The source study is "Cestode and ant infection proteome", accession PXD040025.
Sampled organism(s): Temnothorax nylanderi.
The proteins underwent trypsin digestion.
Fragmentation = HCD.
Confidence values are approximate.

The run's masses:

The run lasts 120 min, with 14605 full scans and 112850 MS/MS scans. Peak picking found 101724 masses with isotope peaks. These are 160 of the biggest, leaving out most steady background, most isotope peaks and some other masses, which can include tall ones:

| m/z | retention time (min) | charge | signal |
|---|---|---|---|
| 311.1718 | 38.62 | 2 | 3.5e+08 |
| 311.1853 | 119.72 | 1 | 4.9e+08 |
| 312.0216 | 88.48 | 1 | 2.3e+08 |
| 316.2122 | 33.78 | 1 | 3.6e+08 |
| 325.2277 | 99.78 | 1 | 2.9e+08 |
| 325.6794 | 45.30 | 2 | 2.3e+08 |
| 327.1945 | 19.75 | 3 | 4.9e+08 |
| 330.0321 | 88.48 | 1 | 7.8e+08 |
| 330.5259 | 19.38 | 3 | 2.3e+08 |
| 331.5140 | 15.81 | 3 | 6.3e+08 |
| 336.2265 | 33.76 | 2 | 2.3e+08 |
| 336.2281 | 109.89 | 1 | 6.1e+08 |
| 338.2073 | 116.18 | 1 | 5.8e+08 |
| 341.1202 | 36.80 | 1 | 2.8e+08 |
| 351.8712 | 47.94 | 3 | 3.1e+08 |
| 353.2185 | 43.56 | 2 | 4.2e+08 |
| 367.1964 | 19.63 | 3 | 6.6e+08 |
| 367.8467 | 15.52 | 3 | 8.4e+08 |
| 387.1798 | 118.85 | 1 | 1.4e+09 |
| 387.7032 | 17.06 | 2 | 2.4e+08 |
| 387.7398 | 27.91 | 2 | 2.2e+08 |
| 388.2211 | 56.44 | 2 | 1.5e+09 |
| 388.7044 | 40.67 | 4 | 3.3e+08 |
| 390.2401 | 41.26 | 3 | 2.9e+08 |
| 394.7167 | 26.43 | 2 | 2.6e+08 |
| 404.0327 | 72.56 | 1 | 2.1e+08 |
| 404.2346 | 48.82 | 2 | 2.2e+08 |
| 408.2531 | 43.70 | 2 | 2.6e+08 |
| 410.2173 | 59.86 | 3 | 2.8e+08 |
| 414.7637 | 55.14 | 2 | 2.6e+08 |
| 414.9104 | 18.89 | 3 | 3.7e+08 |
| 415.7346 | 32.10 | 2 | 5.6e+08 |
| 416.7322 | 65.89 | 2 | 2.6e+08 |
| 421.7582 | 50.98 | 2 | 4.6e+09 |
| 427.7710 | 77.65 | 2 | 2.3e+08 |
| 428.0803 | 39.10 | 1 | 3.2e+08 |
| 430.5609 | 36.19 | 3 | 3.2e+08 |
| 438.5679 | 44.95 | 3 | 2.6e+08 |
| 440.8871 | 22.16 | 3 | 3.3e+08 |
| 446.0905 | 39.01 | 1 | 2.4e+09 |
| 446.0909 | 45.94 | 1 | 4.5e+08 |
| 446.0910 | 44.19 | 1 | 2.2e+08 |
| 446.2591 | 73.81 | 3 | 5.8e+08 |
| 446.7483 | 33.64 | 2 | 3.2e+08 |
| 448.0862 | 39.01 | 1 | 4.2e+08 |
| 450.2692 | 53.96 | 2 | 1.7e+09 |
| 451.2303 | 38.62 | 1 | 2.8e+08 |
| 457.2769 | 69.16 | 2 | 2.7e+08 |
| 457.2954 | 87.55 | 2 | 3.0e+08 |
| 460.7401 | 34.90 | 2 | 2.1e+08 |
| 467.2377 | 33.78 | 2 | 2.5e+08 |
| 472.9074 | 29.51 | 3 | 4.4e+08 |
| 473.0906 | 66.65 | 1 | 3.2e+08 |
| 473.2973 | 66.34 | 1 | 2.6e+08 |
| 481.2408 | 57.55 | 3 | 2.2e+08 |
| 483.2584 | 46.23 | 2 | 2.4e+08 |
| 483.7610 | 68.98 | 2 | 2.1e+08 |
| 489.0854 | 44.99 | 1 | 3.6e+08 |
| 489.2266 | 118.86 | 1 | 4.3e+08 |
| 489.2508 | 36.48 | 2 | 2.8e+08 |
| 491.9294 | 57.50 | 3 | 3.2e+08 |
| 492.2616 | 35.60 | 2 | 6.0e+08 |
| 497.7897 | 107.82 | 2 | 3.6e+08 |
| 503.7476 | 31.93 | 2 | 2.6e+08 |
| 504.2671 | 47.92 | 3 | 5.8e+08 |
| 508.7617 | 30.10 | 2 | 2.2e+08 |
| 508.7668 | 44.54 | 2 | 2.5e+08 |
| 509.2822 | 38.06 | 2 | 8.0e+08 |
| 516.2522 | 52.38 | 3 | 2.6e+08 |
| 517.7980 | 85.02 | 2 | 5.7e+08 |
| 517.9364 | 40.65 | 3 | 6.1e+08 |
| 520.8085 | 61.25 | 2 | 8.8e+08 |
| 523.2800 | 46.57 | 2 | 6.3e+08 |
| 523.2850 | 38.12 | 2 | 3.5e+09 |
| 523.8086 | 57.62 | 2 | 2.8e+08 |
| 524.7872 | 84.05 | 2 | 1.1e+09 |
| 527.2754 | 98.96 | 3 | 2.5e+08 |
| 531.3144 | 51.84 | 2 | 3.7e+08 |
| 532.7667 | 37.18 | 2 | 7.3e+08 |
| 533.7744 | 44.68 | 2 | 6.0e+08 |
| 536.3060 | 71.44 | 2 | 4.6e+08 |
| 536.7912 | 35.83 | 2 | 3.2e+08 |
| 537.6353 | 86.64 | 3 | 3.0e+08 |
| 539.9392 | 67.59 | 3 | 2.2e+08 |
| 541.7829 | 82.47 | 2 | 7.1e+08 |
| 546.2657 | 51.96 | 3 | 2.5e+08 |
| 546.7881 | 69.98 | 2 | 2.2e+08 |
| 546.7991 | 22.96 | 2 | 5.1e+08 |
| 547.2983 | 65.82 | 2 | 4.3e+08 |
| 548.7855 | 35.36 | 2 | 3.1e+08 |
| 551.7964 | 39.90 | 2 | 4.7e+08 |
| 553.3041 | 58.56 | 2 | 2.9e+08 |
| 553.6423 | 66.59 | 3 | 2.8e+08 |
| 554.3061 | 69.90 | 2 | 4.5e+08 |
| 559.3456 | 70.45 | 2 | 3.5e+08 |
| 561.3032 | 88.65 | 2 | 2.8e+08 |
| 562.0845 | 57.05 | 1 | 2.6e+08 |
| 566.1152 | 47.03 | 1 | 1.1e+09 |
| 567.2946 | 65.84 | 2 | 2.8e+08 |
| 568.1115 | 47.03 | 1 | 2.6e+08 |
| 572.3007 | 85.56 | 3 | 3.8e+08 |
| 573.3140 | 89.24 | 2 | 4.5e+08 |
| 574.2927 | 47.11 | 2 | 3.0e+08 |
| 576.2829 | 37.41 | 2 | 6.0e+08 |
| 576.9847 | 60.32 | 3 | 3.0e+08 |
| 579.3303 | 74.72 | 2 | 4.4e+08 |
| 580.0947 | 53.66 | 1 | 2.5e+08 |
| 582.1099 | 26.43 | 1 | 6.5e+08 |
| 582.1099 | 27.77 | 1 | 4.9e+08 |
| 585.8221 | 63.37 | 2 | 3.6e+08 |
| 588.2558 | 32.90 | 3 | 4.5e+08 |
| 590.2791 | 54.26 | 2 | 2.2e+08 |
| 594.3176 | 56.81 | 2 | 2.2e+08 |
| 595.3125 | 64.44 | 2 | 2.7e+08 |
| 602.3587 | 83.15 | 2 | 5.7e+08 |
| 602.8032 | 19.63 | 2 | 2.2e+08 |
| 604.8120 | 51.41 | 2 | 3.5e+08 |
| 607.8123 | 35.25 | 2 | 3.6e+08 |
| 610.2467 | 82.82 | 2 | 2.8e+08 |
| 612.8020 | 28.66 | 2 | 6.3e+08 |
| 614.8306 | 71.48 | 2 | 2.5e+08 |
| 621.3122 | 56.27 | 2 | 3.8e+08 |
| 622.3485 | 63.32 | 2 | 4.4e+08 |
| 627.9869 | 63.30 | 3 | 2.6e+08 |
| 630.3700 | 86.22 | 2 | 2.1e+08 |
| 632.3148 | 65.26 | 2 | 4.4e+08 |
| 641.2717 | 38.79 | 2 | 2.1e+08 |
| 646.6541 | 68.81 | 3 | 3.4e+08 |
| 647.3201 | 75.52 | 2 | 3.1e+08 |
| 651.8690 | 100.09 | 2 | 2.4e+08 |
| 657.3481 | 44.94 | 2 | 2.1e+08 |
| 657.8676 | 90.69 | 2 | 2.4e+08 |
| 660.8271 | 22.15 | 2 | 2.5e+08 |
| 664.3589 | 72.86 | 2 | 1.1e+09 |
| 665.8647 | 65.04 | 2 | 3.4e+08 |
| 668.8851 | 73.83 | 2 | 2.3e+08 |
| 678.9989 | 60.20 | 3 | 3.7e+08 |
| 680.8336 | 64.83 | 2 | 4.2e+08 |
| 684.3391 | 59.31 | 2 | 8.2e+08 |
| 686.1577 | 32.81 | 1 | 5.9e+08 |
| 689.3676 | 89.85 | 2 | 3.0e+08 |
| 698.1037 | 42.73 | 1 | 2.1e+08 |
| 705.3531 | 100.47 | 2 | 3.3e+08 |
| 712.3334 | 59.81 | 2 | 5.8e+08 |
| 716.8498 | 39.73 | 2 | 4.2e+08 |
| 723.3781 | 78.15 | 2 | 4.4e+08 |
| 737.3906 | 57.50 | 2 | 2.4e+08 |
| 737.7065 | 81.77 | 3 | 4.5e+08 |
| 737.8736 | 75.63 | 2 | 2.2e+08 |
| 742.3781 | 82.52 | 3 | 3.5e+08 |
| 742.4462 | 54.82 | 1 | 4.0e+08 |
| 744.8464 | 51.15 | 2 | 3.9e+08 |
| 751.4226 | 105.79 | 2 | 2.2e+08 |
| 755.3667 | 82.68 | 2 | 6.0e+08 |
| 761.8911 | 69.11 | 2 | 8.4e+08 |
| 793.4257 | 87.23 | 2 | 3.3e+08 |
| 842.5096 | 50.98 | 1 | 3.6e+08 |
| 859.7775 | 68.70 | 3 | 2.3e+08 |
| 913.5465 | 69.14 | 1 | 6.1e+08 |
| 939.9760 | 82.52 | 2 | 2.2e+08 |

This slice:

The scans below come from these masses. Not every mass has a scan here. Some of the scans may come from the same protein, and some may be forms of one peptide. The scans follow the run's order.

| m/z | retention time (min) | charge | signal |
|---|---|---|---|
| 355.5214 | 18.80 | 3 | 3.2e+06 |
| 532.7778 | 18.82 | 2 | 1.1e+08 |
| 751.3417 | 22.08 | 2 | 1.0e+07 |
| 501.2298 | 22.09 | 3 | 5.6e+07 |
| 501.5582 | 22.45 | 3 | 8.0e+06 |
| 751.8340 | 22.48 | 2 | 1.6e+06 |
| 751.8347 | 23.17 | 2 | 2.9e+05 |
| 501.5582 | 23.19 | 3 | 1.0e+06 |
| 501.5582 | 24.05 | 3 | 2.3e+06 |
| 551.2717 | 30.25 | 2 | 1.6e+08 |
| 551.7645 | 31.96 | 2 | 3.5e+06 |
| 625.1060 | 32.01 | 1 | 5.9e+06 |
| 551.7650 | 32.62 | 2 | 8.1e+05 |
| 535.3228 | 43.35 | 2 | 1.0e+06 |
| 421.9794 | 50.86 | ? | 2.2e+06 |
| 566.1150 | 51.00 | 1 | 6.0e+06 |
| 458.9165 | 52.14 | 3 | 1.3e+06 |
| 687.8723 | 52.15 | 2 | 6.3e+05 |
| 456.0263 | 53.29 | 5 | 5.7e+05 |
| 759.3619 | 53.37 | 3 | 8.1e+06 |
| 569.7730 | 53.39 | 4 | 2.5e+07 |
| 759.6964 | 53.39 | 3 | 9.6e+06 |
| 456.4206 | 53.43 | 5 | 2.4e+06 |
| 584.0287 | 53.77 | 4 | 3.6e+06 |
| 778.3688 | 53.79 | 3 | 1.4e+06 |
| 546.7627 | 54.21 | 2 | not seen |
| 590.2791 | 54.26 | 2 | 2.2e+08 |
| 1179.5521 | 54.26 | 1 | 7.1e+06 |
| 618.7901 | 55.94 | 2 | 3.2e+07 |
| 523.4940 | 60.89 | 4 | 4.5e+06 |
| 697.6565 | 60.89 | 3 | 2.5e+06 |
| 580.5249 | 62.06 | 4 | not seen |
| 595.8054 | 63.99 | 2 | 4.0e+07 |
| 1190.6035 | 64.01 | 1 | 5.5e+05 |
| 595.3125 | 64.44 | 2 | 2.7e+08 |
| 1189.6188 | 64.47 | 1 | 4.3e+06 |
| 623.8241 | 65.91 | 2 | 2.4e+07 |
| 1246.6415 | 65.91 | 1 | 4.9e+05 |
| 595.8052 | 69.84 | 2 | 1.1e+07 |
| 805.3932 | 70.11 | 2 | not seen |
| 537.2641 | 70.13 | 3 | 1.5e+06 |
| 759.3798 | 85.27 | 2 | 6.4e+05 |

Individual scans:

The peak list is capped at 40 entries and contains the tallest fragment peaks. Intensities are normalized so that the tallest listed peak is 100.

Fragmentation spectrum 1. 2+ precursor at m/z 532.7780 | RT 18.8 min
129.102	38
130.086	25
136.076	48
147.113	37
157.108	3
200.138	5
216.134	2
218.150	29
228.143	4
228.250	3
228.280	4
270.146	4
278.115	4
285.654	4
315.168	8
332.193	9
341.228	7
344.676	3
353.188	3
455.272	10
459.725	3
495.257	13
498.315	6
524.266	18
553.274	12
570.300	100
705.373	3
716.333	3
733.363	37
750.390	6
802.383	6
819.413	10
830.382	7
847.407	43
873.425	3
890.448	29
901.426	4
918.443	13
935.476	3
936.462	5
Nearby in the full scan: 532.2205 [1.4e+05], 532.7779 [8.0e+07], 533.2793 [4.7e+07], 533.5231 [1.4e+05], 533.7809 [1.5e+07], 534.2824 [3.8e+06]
Peptide call: RAINDYNAK, almost certain
Matched peaks: {"570.300": "b5", "136.076": "Y immonium", "847.407": "b7", "129.102": "y1-H2O", "147.113": "y1", "733.363": "b6", "218.150": "y2", "890.448": "a8", "130.086": "y1-NH3", "524.266": "parent-NH3++", "918.443": "b8", "495.257": "y4", "553.274": "b5-NH3", "819.413": "a7", "455.272": "b4", "332.193": "y3", "315.168": "y3-NH3", "341.228": "b3", "830.382": "b7-NH3", "200.138": "y2-H2O", "285.654": "b5++", "901.426": "b8-NH3", "278.115": "internal YN", "228.143": "b2", "459.725": "b8++", "705.373": "a6", "716.333": "b6-NH3"}

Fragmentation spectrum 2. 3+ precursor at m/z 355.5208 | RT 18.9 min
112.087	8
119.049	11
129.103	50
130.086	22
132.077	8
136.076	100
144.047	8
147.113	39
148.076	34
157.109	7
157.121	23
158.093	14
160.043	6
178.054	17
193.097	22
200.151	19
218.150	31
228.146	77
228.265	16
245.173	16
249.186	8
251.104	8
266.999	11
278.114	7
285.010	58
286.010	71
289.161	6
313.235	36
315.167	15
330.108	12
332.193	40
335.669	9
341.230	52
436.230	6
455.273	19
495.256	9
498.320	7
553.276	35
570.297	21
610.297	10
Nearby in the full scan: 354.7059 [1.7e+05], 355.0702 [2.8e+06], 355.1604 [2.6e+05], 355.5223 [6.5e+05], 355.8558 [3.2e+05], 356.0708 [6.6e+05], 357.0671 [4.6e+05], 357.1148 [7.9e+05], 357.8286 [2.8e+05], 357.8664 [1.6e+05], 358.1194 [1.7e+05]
Same neutral mass as scan 1, in a different charge state and at about the same time. Shared peaks include that scan's b2, b3, b4, b5, y1, y2, y3 and y4.
Peptide call: RAINDYNAK, almost certain
Matched peaks: {"136.076": "Y immonium", "228.146": "b2", "341.230": "b3", "129.103": "y1-H2O", "332.193": "y3", "147.113": "y1", "313.235": "a3", "553.276": "b5-NH3", "218.150": "y2", "130.086": "y1-NH3", "570.297": "b5", "200.151": "a2", "455.273": "b4", "315.167": "y3-NH3", "495.256": "y4", "112.087": "R-NH3 immonium", "278.114": "internal YN"}

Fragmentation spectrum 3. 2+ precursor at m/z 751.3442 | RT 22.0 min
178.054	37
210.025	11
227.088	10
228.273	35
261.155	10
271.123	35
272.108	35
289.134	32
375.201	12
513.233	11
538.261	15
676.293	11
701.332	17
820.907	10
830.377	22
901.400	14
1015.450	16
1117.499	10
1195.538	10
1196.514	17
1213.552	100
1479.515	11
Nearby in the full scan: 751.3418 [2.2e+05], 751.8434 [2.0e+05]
Peptide call: C[+57.0215]KPTNAEYYNGGK, almost certain
Matched peaks: {"1213.552": "y11", "272.108": "b2-NH3", "271.123": "b2-H2O", "289.134": "b2", "830.377": "y7", "701.332": "y6", "1196.514": "y11-NH3", "1015.450": "y9", "538.261": "y5", "901.400": "y8", "375.201": "y4", "676.293": "internal PTNAEY", "513.233": "internal PTNAE", "261.155": "y3", "1195.538": "y11-H2O"}

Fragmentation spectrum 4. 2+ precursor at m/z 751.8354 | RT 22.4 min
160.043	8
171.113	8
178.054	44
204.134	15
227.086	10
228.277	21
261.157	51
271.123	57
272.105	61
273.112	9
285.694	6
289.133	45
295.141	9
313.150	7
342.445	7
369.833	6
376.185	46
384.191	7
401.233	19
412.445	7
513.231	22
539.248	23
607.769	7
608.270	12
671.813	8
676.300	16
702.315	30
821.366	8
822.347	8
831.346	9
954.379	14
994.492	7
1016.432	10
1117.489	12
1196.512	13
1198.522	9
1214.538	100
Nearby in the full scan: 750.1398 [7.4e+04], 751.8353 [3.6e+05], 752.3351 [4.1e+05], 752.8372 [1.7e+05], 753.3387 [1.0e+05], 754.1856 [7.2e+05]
Against scan 3, this peptide measures about 0.98 Da heavier. Shared peaks include scan 3's b2 and y3. Shifted by that mass: that scan's y4 to 376.185, y5 to 539.248, y6 to 702.315, y7 to 831.346, y9 to 1016.432.
Peptide call: C[+57.0215]KPTNAEYYN[+0.9840]GGK, almost certain
Matched peaks: {"1214.538": "y11", "272.105": "b2-NH3", "271.123": "b2-H2O", "261.157": "y3", "376.185": "y4", "289.133": "b2", "702.315": "y6", "539.248": "y5", "513.231": "internal PTNAE", "676.300": "internal PTNAEY", "204.134": "y2", "1196.512": "y11-H2O", "1117.489": "y10", "1016.432": "y9", "831.346": "y7", "295.141": "internal PTN-H2O", "671.813": "y12++", "607.769": "y11++", "384.191": "internal PTNA", "313.150": "internal PTN"}

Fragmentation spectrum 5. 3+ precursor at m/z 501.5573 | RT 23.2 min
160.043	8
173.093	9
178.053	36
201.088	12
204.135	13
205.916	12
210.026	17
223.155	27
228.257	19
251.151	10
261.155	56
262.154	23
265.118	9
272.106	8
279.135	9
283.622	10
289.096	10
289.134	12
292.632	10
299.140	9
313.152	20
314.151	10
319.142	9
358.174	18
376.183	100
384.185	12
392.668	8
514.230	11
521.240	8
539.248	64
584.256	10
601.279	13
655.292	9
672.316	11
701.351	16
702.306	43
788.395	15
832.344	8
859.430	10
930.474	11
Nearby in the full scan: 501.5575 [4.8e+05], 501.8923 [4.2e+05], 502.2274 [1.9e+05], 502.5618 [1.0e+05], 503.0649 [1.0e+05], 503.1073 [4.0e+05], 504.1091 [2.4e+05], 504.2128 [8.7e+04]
The same neutral mass as scan 4, at another charge. The peaks in common include scan 4's b2, y2, y3, y4, y5 and y6.
Peptide call: C[+57.0215]KPTNAEYYN[+0.9840]GGK, almost certain
Matched peaks: {"376.183": "y4", "539.248": "y5", "261.155": "y3", "702.306": "y6", "313.152": "internal PTN", "358.174": "y4-H2O", "601.279": "b5", "204.135": "y2", "289.134": "b2", "201.088": "internal AE", "672.316": "b6", "584.256": "b5-NH3", "292.632": "b5-NH3++", "173.093": "internal AE-CO", "655.292": "b6-NH3", "392.668": "b7-NH3++", "272.106": "b2-NH3"}

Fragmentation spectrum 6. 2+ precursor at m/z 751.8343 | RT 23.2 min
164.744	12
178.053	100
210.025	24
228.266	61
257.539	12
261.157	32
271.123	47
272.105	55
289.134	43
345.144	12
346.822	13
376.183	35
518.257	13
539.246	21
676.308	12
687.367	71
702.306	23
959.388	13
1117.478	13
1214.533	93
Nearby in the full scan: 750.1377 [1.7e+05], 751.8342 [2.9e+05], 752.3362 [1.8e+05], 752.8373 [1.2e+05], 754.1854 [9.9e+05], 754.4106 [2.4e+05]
The same precursor as scan 4. Shared peaks include that scan's b2, y3, y4, y5, y6, y10 and y11.
Peptide call: C[+57.0215]KPTNAEYYN[+0.9840]GGK, almost certain
Matched peaks: {"1214.533": "y11", "272.105": "b2-NH3", "271.123": "b2-H2O", "289.134": "b2", "376.183": "y4", "261.157": "y3", "702.306": "y6", "539.246": "y5", "1117.478": "y10"}

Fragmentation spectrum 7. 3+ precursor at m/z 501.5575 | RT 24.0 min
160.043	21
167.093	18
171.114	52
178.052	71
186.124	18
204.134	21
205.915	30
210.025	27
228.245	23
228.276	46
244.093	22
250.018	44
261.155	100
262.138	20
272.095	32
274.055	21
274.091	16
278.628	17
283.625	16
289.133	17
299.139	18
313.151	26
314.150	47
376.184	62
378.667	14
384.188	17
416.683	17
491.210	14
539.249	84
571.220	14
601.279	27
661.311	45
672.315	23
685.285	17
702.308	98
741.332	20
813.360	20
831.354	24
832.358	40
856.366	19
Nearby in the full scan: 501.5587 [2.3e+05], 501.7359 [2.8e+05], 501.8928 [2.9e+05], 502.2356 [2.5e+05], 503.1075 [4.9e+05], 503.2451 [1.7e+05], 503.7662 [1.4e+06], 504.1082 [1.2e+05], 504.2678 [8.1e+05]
Same precursor as scan 5. The peaks in common include that scan's b2, b5, b6, y2, y3, y4, y5 and y6.
Peptide call: C[+57.0215]KPTNAEYYN[+0.9840]GGK, almost certain
Matched peaks: {"261.155": "y3", "702.308": "y6", "539.249": "y5", "376.184": "y4", "601.279": "b5", "313.151": "internal PTN", "831.354": "y7", "672.315": "b6", "204.134": "y2", "186.124": "y2-H2O", "289.133": "b2", "384.188": "internal PTNA", "685.285": "y6-NH3"}

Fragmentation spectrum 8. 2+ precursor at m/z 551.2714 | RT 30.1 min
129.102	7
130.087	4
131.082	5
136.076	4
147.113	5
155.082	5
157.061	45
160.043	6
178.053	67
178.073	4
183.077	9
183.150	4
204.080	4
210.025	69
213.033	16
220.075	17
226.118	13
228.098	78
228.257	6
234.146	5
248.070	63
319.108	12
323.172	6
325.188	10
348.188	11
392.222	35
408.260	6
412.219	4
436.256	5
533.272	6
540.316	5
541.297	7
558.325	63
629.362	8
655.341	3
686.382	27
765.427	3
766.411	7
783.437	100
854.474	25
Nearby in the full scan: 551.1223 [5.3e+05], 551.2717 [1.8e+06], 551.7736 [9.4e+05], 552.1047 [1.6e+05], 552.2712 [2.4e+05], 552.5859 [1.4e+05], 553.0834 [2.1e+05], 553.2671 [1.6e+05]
Peptide call: SC[+57.0215]APGAPLNSK, almost certain
Matched peaks: {"783.437": "y8", "248.070": "b2", "558.325": "y5", "392.222": "y8++", "686.382": "y7", "854.474": "y9", "220.075": "a2", "226.118": "internal APG", "319.108": "b3", "348.188": "y3", "325.188": "internal PLN", "629.362": "y6", "129.102": "y1-H2O", "766.411": "y8-NH3", "541.297": "y5-NH3", "323.172": "internal PGAP", "155.082": "internal PG", "147.113": "y1", "234.146": "y2", "540.316": "y5-H2O", "436.256": "internal PGAPL", "412.219": "internal PLNS", "130.087": "y1-NH3", "765.427": "y8-H2O"}

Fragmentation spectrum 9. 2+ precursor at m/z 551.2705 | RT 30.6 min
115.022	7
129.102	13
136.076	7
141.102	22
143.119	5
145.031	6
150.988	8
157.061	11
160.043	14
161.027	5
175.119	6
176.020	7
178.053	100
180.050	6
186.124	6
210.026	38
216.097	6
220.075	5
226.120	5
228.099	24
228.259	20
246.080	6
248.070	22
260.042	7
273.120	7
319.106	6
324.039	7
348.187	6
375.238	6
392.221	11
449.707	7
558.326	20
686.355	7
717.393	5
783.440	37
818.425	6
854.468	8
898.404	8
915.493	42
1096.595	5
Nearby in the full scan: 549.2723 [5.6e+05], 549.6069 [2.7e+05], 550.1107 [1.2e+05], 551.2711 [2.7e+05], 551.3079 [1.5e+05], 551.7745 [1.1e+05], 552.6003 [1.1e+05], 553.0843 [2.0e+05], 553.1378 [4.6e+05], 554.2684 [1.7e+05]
The same precursor as scan 8. The peaks in common include that scan's b2, b3, y3, y5, y8, y8++ and y9.
Peptide call: SC[+57.0215]APGAPLNSK, highly likely
Matched peaks: {"783.440": "y8", "248.070": "b2", "558.326": "y5", "129.102": "y1-H2O", "392.221": "y8++", "854.468": "y9", "319.106": "b3", "348.187": "y3", "220.075": "a2", "226.120": "internal APG"}

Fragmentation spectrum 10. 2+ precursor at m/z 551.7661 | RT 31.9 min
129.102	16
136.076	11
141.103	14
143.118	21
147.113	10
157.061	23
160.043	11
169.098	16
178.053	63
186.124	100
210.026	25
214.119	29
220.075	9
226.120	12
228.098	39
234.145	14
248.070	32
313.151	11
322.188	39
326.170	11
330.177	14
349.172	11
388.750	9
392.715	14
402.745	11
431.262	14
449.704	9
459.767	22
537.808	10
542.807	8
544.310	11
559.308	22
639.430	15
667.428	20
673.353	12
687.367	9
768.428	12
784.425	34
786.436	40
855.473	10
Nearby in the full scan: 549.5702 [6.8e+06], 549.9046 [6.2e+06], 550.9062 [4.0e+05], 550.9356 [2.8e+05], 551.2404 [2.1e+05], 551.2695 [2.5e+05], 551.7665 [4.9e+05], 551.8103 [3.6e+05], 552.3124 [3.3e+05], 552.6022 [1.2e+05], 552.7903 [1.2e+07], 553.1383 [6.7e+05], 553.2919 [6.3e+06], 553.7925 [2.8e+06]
Compared with scan 8, the neutral mass is about 0.99 Da heavier. Shared peaks include scan 8's b2, y1 and y2. Moved by the same mass, divided by the ion's charge: scan 8's y3 to 349.172, y5 to 559.308, y7 to 687.367, y8 to 784.425, y8++ to 392.715.
Peptide call: SC[+57.0215]APGAPLN[+0.9840]SK, almost certain
Matched peaks: {"784.425": "y8", "248.070": "b2", "559.308": "y5", "129.102": "y1-H2O", "392.715": "y8++", "234.145": "y2", "226.120": "internal APG", "349.172": "y3", "326.170": "internal PLN[+0.9840]", "147.113": "y1", "220.075": "a2", "687.367": "y7"}

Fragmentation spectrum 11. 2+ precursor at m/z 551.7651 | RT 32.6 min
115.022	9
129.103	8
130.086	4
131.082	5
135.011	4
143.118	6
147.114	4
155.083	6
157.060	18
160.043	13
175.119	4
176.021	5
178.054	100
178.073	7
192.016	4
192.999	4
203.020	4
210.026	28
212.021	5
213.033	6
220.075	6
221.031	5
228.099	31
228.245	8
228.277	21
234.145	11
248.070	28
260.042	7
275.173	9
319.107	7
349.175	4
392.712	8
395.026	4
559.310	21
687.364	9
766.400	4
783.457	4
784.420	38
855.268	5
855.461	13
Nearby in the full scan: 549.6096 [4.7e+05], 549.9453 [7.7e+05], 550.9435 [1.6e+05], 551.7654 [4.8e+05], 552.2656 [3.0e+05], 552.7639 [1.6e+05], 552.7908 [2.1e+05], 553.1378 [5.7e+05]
Same precursor as scan 10. Recurring here: scan 10's b2, y1, y2, y3, y5, y7, y8 and y8++.
Peptide call: SC[+57.0215]APGAPLN[+0.9840]SK, almost certain
Matched peaks: {"784.420": "y8", "248.070": "b2", "559.310": "y5", "855.461": "y9", "234.145": "y2", "687.364": "y7", "129.103": "y1-H2O", "392.712": "y8++", "319.107": "b3", "220.075": "a2", "130.086": "y1-NH3", "147.114": "y1", "766.400": "y8-H2O", "349.175": "y3"}

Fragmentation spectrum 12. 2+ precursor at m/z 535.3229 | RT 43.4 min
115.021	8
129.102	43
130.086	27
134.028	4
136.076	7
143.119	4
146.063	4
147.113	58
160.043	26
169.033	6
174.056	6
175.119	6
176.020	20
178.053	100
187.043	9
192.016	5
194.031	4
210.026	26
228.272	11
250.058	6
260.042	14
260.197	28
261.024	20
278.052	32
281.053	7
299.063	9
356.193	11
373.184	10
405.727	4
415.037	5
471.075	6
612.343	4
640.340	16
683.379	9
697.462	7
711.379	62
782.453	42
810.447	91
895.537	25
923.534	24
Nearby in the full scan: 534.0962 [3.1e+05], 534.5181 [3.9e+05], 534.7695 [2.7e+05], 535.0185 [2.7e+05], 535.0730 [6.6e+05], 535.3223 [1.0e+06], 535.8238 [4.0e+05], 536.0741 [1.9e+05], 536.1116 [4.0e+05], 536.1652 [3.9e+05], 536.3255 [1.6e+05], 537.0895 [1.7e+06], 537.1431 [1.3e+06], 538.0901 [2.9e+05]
Peptide call: SERPAVAVIK, almost certain
Matched peaks: {"810.447": "b8", "711.379": "b7", "147.113": "y1", "129.102": "y1-H2O", "782.453": "a8", "260.197": "y2", "130.086": "y1-NH3", "895.537": "a9", "923.534": "b9", "640.340": "b6", "356.193": "b7++", "373.184": "b3", "697.462": "y7", "405.727": "b8++", "612.343": "a6"}

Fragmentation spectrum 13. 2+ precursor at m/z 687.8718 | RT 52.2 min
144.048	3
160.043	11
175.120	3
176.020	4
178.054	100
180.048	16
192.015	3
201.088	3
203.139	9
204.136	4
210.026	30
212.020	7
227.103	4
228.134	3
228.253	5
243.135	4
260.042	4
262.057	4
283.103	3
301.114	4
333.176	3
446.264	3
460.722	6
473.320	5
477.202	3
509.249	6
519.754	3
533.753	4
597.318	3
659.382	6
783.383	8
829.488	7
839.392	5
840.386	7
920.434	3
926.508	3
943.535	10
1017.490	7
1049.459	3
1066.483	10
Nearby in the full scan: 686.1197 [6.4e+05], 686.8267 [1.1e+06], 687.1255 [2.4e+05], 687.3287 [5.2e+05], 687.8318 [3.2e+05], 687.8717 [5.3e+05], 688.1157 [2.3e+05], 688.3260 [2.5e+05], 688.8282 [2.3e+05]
Peptide call: SGSSINGLADLRGK, highly likely
Matched peaks: {"943.535": "y9", "829.488": "y8", "659.382": "y6", "473.320": "y4", "204.136": "y2", "301.114": "b4-H2O", "926.508": "y9-NH3"}

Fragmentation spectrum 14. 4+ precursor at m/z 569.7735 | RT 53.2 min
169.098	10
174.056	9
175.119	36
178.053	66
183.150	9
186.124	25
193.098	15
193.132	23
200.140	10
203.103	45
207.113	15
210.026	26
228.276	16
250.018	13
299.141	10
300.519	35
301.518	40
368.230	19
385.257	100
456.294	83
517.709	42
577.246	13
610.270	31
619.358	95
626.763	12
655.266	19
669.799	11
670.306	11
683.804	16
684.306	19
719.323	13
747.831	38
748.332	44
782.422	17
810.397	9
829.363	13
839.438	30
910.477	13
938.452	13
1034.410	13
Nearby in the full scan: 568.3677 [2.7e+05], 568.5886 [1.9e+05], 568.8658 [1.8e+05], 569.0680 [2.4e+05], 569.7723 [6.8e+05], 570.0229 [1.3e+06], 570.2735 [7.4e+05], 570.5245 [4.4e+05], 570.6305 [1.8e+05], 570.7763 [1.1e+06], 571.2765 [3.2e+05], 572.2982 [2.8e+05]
Peptide call: GKPSC[+57.0215]HSGHVGDFAGYYAPIR, highly likely
Matched peaks: {"385.257": "y3", "619.358": "y5", "456.294": "y4", "748.332": "b15++ M+1", "747.831": "b15++", "175.119": "y1", "610.270": "b12++", "839.438": "y7", "186.124": "b2", "193.132": "y3++", "368.230": "y3-NH3", "684.306": "b13++ M+1", "782.422": "y6", "683.804": "b13++", "719.323": "b14++", "910.477": "y8", "829.363": "b16++", "169.098": "b2-NH3"}

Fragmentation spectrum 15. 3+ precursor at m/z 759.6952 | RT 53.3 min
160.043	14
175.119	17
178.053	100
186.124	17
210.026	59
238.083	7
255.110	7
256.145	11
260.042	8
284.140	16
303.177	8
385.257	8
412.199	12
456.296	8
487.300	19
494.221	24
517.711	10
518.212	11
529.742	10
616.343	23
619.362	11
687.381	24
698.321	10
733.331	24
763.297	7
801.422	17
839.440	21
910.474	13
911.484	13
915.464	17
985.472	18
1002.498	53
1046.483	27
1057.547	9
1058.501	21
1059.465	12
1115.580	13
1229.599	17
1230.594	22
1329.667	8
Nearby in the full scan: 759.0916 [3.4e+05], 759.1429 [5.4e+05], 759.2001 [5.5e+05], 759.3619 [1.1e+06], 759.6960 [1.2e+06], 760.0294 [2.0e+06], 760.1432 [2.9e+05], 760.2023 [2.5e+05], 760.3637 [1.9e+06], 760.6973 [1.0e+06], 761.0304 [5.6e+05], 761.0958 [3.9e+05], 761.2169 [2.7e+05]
Peptide call: GKPSC[+57.0215]HSGHVGDFAGYYAPIR isolated at M+1, highly likely
Matched peaks: {"1230.594": "y11 M+1", "839.440": "y7", "1229.599": "y11", "186.124": "b2", "175.119": "y1", "911.484": "y8 M+1", "910.474": "y8", "619.362": "y5", "1057.547": "y9", "385.257": "y3", "456.296": "y4"}

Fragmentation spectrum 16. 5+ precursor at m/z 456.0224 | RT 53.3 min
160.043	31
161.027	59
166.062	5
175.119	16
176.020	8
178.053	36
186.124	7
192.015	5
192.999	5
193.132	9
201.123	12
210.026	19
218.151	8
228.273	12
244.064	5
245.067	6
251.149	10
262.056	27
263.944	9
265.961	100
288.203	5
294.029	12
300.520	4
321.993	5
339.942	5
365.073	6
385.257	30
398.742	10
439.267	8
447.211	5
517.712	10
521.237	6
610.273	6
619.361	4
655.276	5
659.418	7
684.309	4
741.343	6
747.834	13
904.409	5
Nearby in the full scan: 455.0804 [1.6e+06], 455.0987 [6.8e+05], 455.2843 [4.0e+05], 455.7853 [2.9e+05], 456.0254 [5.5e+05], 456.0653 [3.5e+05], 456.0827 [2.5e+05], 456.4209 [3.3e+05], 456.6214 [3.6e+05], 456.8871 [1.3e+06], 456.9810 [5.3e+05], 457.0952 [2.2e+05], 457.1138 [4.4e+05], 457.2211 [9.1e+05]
The same neutral mass as scan 14, in a different charge state and at about the same time. The peaks in common include scan 14's b2, b12++, b15++, y1, y3, y3++ and y5.
Peptide call: GKPSC[+57.0215]HSGHVGDFAGYYAPIR, highly likely
Matched peaks: {"385.257": "y3", "175.119": "y1", "747.834": "b15++", "193.132": "y3++", "439.267": "y4-NH3", "186.124": "b2", "610.273": "b12++", "288.203": "y2", "619.361": "y5"}

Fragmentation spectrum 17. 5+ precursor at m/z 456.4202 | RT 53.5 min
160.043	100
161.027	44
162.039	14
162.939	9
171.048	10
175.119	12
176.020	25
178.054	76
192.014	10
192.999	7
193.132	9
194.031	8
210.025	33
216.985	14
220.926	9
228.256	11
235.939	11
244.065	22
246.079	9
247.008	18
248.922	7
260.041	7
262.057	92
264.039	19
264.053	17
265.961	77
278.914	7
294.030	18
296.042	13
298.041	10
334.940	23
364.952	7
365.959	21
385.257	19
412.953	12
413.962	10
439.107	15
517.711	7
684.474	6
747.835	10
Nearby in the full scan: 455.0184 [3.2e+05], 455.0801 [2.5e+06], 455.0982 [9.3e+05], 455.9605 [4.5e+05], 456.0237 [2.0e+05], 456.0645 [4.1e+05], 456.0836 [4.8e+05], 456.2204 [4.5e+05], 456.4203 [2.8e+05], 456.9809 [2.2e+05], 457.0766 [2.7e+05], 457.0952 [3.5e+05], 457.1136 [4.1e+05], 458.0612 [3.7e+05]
Peptide call: none found

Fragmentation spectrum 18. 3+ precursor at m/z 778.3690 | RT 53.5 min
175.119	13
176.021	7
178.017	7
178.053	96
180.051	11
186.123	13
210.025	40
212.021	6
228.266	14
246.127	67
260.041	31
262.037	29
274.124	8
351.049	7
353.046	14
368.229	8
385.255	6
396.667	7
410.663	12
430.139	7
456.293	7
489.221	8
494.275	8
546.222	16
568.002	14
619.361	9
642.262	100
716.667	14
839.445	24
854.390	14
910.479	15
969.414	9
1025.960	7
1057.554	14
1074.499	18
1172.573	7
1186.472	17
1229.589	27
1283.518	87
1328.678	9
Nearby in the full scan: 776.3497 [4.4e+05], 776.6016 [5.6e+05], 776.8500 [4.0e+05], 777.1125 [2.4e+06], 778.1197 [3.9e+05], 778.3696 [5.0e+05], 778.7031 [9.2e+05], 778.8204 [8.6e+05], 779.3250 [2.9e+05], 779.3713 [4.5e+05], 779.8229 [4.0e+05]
Peptide call: GKPSC[+57.0215]HSGH[+57.0215]VGDFAGYYAPIR, less likely; or GKPSC[+57.0215]H[+57.0215]SGHVGDFAGYYAPIR, less likely
Same sequence; the site is what is uncertain.
Matched peaks, assuming the first: {"1229.589": "y11", "839.445": "y7", "1074.499": "y19++", "910.479": "y8", "1057.554": "y9", "716.667": "y19+++", "175.119": "y1", "186.123": "b2", "1328.678": "y12", "619.361": "y5", "368.229": "y3-NH3", "1025.960": "y18++", "456.293": "y4", "1172.573": "y10", "385.255": "y3"}

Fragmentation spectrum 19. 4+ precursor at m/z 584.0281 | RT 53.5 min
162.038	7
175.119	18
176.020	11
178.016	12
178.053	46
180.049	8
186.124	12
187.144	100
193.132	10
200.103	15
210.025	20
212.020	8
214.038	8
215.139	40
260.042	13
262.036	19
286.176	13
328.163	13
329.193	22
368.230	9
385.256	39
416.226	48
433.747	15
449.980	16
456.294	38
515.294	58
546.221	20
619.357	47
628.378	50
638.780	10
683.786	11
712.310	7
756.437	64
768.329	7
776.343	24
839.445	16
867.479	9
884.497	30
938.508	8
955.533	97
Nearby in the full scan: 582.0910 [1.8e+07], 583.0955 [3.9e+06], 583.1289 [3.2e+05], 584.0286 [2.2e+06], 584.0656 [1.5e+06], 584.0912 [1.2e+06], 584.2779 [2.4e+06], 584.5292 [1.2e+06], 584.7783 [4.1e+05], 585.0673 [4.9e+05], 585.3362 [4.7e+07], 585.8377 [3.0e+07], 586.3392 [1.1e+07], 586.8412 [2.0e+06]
Peptide call: GKPSC[+57.0215]HSGH[+57.0215]VGDFAGYYAPIR, less likely; or GKPSC[+57.0215]H[+57.0215]SGHVGDFAGYYAPIR, less likely
Same sequence; the site is what is uncertain.
Matched peaks, assuming the first: {"619.357": "y5", "385.256": "y3", "456.294": "y4", "776.343": "b15++", "175.119": "y1", "839.445": "y7", "186.124": "b2", "638.780": "b12++", "193.132": "y3++", "368.230": "y3-NH3", "712.310": "b13++"}

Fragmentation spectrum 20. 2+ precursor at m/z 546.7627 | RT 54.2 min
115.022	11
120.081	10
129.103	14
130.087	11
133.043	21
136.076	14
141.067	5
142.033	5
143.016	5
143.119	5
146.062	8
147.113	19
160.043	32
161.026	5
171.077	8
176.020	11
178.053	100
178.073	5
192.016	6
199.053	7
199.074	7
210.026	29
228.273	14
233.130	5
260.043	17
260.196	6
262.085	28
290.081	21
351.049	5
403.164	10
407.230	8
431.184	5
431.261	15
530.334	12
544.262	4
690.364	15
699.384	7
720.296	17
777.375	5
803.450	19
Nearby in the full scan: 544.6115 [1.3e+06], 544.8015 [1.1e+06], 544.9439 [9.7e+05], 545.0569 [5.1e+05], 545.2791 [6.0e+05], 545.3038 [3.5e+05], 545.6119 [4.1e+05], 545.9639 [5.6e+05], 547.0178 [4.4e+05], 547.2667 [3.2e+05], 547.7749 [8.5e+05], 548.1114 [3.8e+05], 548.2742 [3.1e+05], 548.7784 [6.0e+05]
Peptide call: C[+57.0215]ELC[+57.0215]VGNIK, almost certain
Matched peaks: {"262.085": "a2", "290.081": "b2", "133.043": "a1", "803.450": "y7", "147.113": "y1", "431.261": "y4", "690.364": "y6", "129.103": "y1-H2O", "530.334": "y5", "130.087": "y1-NH3", "403.164": "b3", "260.196": "y2"}

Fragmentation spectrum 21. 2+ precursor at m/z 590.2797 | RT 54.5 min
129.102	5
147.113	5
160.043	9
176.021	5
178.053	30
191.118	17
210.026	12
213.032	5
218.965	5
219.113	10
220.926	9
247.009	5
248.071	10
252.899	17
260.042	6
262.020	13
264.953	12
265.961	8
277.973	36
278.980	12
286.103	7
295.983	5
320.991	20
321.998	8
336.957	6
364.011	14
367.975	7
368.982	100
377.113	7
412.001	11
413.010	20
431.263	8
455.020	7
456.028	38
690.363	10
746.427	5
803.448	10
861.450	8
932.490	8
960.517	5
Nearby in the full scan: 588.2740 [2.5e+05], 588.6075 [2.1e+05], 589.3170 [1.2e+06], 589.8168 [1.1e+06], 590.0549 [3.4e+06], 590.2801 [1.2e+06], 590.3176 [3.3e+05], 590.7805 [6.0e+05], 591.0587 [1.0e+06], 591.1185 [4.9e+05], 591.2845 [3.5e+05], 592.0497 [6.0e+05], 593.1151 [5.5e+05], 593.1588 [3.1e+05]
Against scan 20, this peptide measures about 87.03 Da heavier. The peaks in common include that scan's y1, y4, y6 and y7. Moved by the same mass: scan 20's b2 to 377.113 (b3 here).
Peptide call: SC[+57.0215]ELC[+57.0215]VGNIK, highly likely
Matched peaks: {"690.363": "y6", "803.448": "y7", "248.071": "b2", "431.263": "y4", "932.490": "y8", "377.113": "b3", "147.113": "y1", "129.102": "y1-H2O"}

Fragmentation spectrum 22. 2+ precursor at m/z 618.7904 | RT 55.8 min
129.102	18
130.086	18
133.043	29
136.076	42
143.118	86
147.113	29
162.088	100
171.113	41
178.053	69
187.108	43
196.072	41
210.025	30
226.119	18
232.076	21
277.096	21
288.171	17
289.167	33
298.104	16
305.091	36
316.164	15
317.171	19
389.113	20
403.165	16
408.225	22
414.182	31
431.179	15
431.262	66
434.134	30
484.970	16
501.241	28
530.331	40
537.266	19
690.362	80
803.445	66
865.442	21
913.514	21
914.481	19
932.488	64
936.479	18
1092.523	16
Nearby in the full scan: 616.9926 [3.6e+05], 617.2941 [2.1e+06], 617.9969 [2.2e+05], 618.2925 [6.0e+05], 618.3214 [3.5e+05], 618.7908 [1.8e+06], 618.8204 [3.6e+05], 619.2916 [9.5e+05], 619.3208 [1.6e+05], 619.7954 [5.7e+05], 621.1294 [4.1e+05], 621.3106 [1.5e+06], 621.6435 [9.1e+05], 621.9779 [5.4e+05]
Against scan 21, this peptide measures about 57.02 Da heavier. Recurring here: scan 21's y1, y4, y6, y7 and y8. Moved by the same mass: that scan's b2 to 305.091, b3 to 434.134.
Peptide call: [+57.0215]-SC[+57.0215]ELC[+57.0215]VGNIK, more likely than not
Matched peaks: {"690.362": "y6", "803.445": "y7", "431.262": "y4", "932.488": "y8", "530.331": "y5", "305.091": "b2", "434.134": "b3", "133.043": "C(cam) immonium", "147.113": "y1", "277.096": "a2", "914.481": "y8-H2O", "130.086": "y1-NH3", "129.102": "y1-H2O", "1092.523": "y9", "403.165": "internal C[+57.0215]EL"}

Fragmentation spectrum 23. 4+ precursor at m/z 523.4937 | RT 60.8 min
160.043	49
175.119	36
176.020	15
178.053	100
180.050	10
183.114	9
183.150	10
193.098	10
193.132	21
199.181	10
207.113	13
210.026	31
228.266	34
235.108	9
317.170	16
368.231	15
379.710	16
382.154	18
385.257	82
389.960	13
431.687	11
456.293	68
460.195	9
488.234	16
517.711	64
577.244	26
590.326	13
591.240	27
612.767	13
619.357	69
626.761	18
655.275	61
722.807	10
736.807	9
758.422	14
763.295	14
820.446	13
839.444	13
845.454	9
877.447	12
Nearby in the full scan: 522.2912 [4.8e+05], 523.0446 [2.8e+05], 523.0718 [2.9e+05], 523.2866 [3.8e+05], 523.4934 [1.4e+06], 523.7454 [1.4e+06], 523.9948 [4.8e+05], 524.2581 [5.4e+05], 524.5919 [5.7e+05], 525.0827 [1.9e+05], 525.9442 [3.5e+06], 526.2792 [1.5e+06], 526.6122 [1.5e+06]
Relative to scan 14, the neutral mass is about 185.12 Da lighter. Recurring here: that scan's y1, y3, y3++, y4, y5 and y7. Shifted by that mass, divided by the ion's charge: scan 14's b12++ to 517.711 (b10++ here), b13++ to 591.240 (b11++ here), b14++ to 626.761 (b12++ here), b15++ to 655.275 (b13++ here), b16++ to 736.807 (b14++ here).
Peptide call: PSC[+57.0215]HSGHVGDFAGYYAPIR, almost certain
Matched peaks: {"385.257": "y3", "619.357": "y5", "456.293": "y4", "517.711": "b10++", "655.275": "b13++", "175.119": "y1", "591.240": "b11++", "193.132": "y3++", "382.154": "b7++", "626.761": "b12++", "368.231": "y3-NH3", "763.295": "b7", "207.113": "internal YA-CO", "839.444": "y7", "431.687": "b8++", "460.195": "b9++", "235.108": "internal YA", "736.807": "b14++"}

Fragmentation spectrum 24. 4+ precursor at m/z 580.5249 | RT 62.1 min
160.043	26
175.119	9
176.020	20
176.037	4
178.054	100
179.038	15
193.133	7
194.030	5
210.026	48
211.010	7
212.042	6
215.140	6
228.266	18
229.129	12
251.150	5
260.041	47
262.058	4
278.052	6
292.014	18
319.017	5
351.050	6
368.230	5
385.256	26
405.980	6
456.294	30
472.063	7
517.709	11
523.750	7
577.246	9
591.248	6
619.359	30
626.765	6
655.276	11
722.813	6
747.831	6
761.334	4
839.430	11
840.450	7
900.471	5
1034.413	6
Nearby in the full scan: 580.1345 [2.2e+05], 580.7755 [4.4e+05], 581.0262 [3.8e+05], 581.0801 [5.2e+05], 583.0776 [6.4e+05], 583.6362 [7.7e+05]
Peptide call: [+43.0058]-GKPSC[+57.0215]HSGHVGDFAGYYAPIR, less likely; or GK[+43.0058]PSC[+57.0215]HSGHVGDFAGYYAPIR, less likely
Same sequence; the site is what is uncertain.
Matched peaks, assuming the first: {"619.359": "y5", "456.294": "y4", "385.256": "y3", "229.129": "b2", "839.430": "y7", "175.119": "y1", "193.133": "y3++", "368.230": "y3-NH3"}

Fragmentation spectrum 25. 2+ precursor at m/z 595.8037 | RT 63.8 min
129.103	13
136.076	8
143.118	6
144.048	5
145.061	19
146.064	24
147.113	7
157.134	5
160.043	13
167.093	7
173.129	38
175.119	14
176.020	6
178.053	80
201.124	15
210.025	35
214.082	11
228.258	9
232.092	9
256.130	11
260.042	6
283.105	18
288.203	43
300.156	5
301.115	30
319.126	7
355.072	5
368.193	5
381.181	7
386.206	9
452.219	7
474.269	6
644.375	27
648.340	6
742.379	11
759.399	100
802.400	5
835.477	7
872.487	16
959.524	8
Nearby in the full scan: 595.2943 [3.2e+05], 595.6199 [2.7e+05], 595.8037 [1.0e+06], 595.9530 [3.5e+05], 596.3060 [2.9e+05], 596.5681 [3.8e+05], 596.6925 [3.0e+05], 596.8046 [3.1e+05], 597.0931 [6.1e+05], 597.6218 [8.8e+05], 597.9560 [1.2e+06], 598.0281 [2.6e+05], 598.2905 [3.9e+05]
Peptide call: SGSSIN[+0.9840]GLADLR, almost certain
Matched peaks: {"759.399": "y7", "288.203": "y2", "173.129": "internal SI-CO", "301.115": "b4-H2O", "644.375": "y6", "145.061": "b2", "872.487": "y8", "201.124": "internal SI", "175.119": "y1", "214.082": "b3-H2O", "742.379": "y7-NH3", "232.092": "b3", "386.206": "y3-NH3", "959.524": "y9", "319.126": "b4", "474.269": "y4", "300.156": "internal LAD"}

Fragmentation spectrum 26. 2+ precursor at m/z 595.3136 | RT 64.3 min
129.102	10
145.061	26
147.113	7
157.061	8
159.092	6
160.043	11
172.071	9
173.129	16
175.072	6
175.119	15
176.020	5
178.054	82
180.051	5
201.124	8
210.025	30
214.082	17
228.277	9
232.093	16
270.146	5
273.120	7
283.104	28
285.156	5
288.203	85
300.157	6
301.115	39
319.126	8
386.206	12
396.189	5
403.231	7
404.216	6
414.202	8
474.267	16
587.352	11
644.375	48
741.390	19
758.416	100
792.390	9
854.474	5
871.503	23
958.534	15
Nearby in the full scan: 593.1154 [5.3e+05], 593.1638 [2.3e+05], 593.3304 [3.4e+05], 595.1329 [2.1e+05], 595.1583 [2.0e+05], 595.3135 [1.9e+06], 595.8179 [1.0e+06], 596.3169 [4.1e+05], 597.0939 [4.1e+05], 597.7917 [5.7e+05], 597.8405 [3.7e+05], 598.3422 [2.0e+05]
Compared with scan 25, the neutral mass is about 0.98 Da lighter. The peaks in common include that scan's b2, b3, b4, y1, y2, y4 and y6. Moved by the same mass: that scan's y7 to 758.416, y8 to 871.503, y9 to 958.534.
Peptide call: SGSSINGLADLR, almost certain
Matched peaks: {"758.416": "y7", "288.203": "y2", "644.375": "y6", "301.115": "b4-H2O", "145.061": "b2", "871.503": "y8", "741.390": "y7-NH3", "214.082": "b3-H2O", "232.093": "b3", "173.129": "internal SI-CO", "474.267": "y4", "958.534": "y9", "175.119": "y1", "386.206": "y3-NH3", "587.352": "y5", "172.071": "internal NG", "201.124": "internal SI", "157.061": "internal SS-H2O", "414.202": "b5-H2O", "319.126": "b4", "403.231": "y3", "300.157": "internal LAD", "175.072": "internal SS", "285.156": "internal ING", "854.474": "y8-NH3"}

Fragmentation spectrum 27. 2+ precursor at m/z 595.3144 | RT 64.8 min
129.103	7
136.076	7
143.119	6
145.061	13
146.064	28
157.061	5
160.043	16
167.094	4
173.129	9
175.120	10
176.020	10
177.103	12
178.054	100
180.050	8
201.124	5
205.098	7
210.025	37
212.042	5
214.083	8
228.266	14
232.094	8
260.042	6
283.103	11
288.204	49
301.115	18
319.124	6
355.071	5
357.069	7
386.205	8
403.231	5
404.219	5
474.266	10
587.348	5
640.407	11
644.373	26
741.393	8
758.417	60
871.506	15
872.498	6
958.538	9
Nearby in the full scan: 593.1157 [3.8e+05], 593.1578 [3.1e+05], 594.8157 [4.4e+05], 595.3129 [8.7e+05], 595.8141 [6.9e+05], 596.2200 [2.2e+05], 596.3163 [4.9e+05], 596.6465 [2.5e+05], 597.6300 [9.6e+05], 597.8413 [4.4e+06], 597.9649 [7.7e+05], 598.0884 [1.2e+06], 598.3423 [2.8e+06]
The same precursor as scan 26. Shared peaks include that scan's y2, y3, y4, y5, y6, y7, y8 and y9.
Peptide call: SGSSINGLADLR, almost certain
Matched peaks: {"758.417": "y7", "288.204": "y2", "644.373": "y6", "301.115": "b4-H2O", "871.506": "y8", "145.061": "b2", "175.120": "y1", "474.266": "y4", "958.538": "y9", "173.129": "internal SI-CO", "741.393": "y7-NH3", "214.083": "b3-H2O", "232.094": "b3", "386.205": "y3-NH3", "319.124": "b4", "403.231": "y3", "201.124": "internal SI", "587.348": "y5"}

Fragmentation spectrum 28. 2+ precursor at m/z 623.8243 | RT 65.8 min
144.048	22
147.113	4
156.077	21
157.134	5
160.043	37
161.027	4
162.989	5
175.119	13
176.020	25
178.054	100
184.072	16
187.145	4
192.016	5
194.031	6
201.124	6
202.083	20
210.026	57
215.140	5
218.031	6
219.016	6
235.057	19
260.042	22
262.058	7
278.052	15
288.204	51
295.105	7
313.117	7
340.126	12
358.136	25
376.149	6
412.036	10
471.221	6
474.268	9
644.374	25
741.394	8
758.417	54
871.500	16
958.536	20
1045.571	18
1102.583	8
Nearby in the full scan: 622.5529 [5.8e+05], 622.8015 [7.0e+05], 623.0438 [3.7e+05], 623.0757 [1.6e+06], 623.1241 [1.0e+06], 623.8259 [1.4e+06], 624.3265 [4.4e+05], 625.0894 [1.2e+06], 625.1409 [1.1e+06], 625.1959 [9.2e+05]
Compared with scan 27, this peptide measures about 57.02 Da heavier. Shared peaks include that scan's y1, y2, y4, y6, y7, y8 and y9. Moved by the same mass: that scan's b2 to 202.083, b4 to 376.149.
Peptide call: [+57.0215]-SGSSINGLADLR, highly likely
Matched peaks: {"758.417": "y7", "288.204": "y2", "644.374": "y6", "358.136": "b4-H2O", "958.536": "y9", "202.083": "b2", "1045.571": "y10", "184.072": "b2-H2O", "871.500": "y8", "175.119": "y1", "474.268": "y4", "1102.583": "y11", "741.394": "y7-NH3", "376.149": "b4", "471.221": "b5-H2O", "201.124": "internal SI"}

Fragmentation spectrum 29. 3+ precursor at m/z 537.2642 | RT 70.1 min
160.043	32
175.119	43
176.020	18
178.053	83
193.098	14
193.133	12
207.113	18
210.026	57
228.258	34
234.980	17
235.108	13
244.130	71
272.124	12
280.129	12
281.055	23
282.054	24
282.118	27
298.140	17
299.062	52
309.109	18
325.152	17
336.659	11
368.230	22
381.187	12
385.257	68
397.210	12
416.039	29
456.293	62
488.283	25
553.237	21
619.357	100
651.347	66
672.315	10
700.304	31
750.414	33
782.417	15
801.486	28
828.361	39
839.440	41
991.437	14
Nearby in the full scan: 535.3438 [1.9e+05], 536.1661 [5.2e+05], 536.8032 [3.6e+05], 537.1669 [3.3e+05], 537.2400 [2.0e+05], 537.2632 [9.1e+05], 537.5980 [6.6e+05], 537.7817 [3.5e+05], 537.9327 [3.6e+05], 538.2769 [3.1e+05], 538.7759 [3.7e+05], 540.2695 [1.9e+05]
Compared with scan 23, this peptide measures about 481.17 Da lighter. The peaks in common include that scan's y1, y3, y3++, y4, y5 and y7. Moved by the same mass: that scan's b7 to 282.118 (b3 here).
Peptide call: SGHVGDFAGYYAPIR, almost certain
Matched peaks: {"619.357": "y5", "385.257": "y3", "456.293": "y4", "175.119": "y1", "839.440": "y7", "828.361": "b9", "700.304": "b7", "282.118": "b3", "368.230": "y3-NH3", "553.237": "b6", "207.113": "internal YA-CO", "782.417": "y6", "991.437": "b10", "235.108": "internal YA", "193.133": "y3++", "381.187": "b4", "272.124": "internal VGD", "672.315": "a7"}

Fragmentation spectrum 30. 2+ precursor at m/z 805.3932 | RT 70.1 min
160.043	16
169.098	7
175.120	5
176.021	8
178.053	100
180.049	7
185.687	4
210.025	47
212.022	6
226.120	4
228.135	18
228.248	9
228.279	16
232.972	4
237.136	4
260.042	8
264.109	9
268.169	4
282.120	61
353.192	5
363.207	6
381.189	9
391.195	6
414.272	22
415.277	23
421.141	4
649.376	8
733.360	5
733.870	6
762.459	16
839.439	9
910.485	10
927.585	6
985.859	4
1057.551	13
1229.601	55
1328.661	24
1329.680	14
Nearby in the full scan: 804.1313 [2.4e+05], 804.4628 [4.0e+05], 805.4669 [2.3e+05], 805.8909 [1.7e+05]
Same neutral mass as scan 29, at another charge and at about the same time. Shared peaks include that scan's b3, b4, y1 and y7.
Peptide call: SGHVGDFAGYYAPIR, almost certain
Matched peaks: {"282.120": "b3", "1229.601": "y11", "1328.661": "y12", "1057.551": "y9", "910.485": "y8", "381.189": "b4", "839.439": "y7", "264.109": "b3-H2O", "353.192": "a4", "175.120": "y1", "733.360": "y13++"}

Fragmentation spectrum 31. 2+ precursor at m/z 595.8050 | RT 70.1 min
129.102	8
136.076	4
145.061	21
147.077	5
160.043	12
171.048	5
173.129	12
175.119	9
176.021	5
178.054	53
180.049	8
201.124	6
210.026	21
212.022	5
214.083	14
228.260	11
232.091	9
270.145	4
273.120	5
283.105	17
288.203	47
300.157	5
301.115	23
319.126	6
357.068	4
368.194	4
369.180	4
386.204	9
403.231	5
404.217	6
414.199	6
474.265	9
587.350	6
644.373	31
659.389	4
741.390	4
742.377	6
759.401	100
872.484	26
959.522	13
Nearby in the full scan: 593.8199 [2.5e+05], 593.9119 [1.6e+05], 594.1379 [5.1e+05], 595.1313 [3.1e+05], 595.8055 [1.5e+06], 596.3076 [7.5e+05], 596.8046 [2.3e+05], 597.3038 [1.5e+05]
The same precursor as scan 25, but 6 min later. Recurring here: that scan's b4, y1, y2, y4, y6, y7, y8 and y9.
Peptide call: SGSSIN[+0.9840]GLADLR, almost certain
Matched peaks: {"759.401": "y7", "288.203": "y2", "644.373": "y6", "872.484": "y8", "301.115": "b4-H2O", "145.061": "b2", "214.083": "b3-H2O", "959.522": "y9", "173.129": "internal SI-CO", "175.119": "y1", "474.265": "y4", "232.091": "b3", "386.204": "y3-NH3", "201.124": "internal SI", "742.377": "y7-NH3", "587.350": "y5", "414.199": "b5-H2O", "319.126": "b4", "300.157": "internal LAD", "403.231": "y3", "741.390": "y7-H2O"}

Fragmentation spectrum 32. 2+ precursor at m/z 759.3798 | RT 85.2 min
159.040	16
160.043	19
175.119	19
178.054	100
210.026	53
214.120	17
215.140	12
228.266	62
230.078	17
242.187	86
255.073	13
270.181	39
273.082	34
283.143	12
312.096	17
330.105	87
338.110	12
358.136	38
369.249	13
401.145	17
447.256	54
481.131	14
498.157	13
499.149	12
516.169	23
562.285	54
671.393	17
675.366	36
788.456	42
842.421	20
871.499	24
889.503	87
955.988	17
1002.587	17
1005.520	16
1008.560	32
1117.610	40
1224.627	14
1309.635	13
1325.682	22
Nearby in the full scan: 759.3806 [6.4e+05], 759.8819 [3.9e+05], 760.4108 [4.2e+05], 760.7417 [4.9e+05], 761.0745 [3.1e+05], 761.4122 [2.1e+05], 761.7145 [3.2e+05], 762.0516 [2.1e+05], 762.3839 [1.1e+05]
Peptide call: [+43.0058]-DNGADITLIDGGSVK, more likely than not
Matched peaks: {"889.503": "y9", "330.105": "b3", "562.285": "y6", "447.256": "y5", "788.456": "y8", "1117.610": "y11", "358.136": "internal NGAD", "675.366": "y7", "273.082": "b2", "871.499": "y9-H2O", "516.169": "b5", "312.096": "b3-H2O", "1002.587": "y10", "401.145": "b4", "230.078": "internal DGG", "159.040": "b1", "498.157": "b5-H2O", "255.073": "b2-H2O", "215.140": "internal IT", "499.149": "b5-NH3"}

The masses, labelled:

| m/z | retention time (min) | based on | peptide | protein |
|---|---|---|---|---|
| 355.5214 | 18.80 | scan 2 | RAINDYNAK | Transferrin (A0A4S2KKH7) |
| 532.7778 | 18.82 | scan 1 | RAINDYNAK | Transferrin (A0A4S2KKH7) |
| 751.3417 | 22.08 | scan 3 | C[+57.0215]KPTNAEYYNGGK | Transferrin (A0A4S2KKH7) |
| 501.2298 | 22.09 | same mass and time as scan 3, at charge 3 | C[+57.0215]KPTNAEYYNGGK | Transferrin (A0A4S2KKH7) |
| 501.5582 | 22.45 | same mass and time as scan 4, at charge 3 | C[+57.0215]KPTNAEYYN[+0.9840]GGK | Transferrin (A0A4S2KKH7) |
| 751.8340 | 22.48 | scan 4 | C[+57.0215]KPTNAEYYN[+0.9840]GGK | Transferrin (A0A4S2KKH7) |
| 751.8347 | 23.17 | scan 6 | C[+57.0215]KPTNAEYYN[+0.9840]GGK | Transferrin (A0A4S2KKH7) |
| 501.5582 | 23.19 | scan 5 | C[+57.0215]KPTNAEYYN[+0.9840]GGK | Transferrin (A0A4S2KKH7) |
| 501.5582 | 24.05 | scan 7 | C[+57.0215]KPTNAEYYN[+0.9840]GGK | Transferrin (A0A4S2KKH7) |
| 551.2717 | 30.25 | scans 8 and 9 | SC[+57.0215]APGAPLNSK | Transferrin (A0A4S2KKH7) |
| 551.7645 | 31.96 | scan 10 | SC[+57.0215]APGAPLN[+0.9840]SK | Transferrin (A0A4S2KKH7) |
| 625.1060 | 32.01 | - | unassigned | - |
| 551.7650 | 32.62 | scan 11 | SC[+57.0215]APGAPLN[+0.9840]SK | Transferrin (A0A4S2KKH7) |
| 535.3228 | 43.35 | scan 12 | SERPAVAVIK | Transferrin (A0A4S2KKH7) |
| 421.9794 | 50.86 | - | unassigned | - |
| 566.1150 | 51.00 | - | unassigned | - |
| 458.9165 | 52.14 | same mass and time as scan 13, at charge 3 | SGSSINGLADLRGK | Transferrin (A0A4S2KKH7) |
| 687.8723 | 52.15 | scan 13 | SGSSINGLADLRGK | Transferrin (A0A4S2KKH7) |
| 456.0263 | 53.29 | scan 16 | GKPSC[+57.0215]HSGHVGDFAGYYAPIR | Transferrin (A0A4S2KKH7) |
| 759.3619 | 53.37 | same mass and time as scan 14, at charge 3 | GKPSC[+57.0215]HSGHVGDFAGYYAPIR | Transferrin (A0A4S2KKH7) |
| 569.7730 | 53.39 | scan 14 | GKPSC[+57.0215]HSGHVGDFAGYYAPIR | Transferrin (A0A4S2KKH7) |
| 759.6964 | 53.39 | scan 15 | GKPSC[+57.0215]HSGHVGDFAGYYAPIR isolated at M+1 | Transferrin (A0A4S2KKH7) |
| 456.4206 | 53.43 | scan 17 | unassigned | - |
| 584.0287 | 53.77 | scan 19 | GKPSC[+57.0215]HSGH[+57.0215]VGDFAGYYAPIR (only a guess) | Transferrin (A0A4S2KKH7), if the peptide is right |
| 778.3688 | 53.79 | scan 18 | GKPSC[+57.0215]HSGH[+57.0215]VGDFAGYYAPIR (only a guess) | Transferrin (A0A4S2KKH7), if the peptide is right |
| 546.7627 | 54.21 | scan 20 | C[+57.0215]ELC[+57.0215]VGNIK | Transferrin (A0A4S2KKH7) |
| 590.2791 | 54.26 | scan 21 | SC[+57.0215]ELC[+57.0215]VGNIK | Transferrin (A0A4S2KKH7) |
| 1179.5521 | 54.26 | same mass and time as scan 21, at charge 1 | SC[+57.0215]ELC[+57.0215]VGNIK | Transferrin (A0A4S2KKH7) |
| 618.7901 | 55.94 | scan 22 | [+57.0215]-SC[+57.0215]ELC[+57.0215]VGNIK (uncertain) | Transferrin (A0A4S2KKH7), if the peptide is right |
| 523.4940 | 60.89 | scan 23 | PSC[+57.0215]HSGHVGDFAGYYAPIR | Transferrin (A0A4S2KKH7) |
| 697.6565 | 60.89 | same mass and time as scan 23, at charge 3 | PSC[+57.0215]HSGHVGDFAGYYAPIR | Transferrin (A0A4S2KKH7) |
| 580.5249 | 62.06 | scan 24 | [+43.0058]-GKPSC[+57.0215]HSGHVGDFAGYYAPIR (only a guess) | Transferrin (A0A4S2KKH7), if the peptide is right |
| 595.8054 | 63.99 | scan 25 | SGSSIN[+0.9840]GLADLR | Transferrin (A0A4S2KKH7) |
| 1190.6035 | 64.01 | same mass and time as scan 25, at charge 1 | SGSSIN[+0.9840]GLADLR | Transferrin (A0A4S2KKH7) |
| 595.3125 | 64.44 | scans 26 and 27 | SGSSINGLADLR | Transferrin (A0A4S2KKH7) |
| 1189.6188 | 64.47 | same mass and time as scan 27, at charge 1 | SGSSINGLADLR | Transferrin (A0A4S2KKH7) |
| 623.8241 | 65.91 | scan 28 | [+57.0215]-SGSSINGLADLR | Transferrin (A0A4S2KKH7) |
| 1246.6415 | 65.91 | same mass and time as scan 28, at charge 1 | [+57.0215]-SGSSINGLADLR | Transferrin (A0A4S2KKH7) |
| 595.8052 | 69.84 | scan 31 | SGSSIN[+0.9840]GLADLR | Transferrin (A0A4S2KKH7) |
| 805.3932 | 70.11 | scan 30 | SGHVGDFAGYYAPIR | Transferrin (A0A4S2KKH7) |
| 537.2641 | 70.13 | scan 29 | SGHVGDFAGYYAPIR | Transferrin (A0A4S2KKH7) |
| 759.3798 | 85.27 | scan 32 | [+43.0058]-DNGADITLIDGGSVK (uncertain) | Transferrin (A0A4S2KKH7), if the peptide is right |

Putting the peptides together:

- Scans 1, 2, 3, 4, 5, 6, 7, 8, 9, 10, 11, 12, 13, 14, 15, 16, 20, 21, 23, 25, 26, 27, 28, 29, 30 and 31: 11 peptides of Transferrin (DBV15_00836, A0A4S2KKH7, Temnothorax longispinosus). These scans cover residues 440-448, 463-505, 526-546 and 558-570 of its 711 residues. Scans 18, 19, 22, 24 and 32 may belong here too.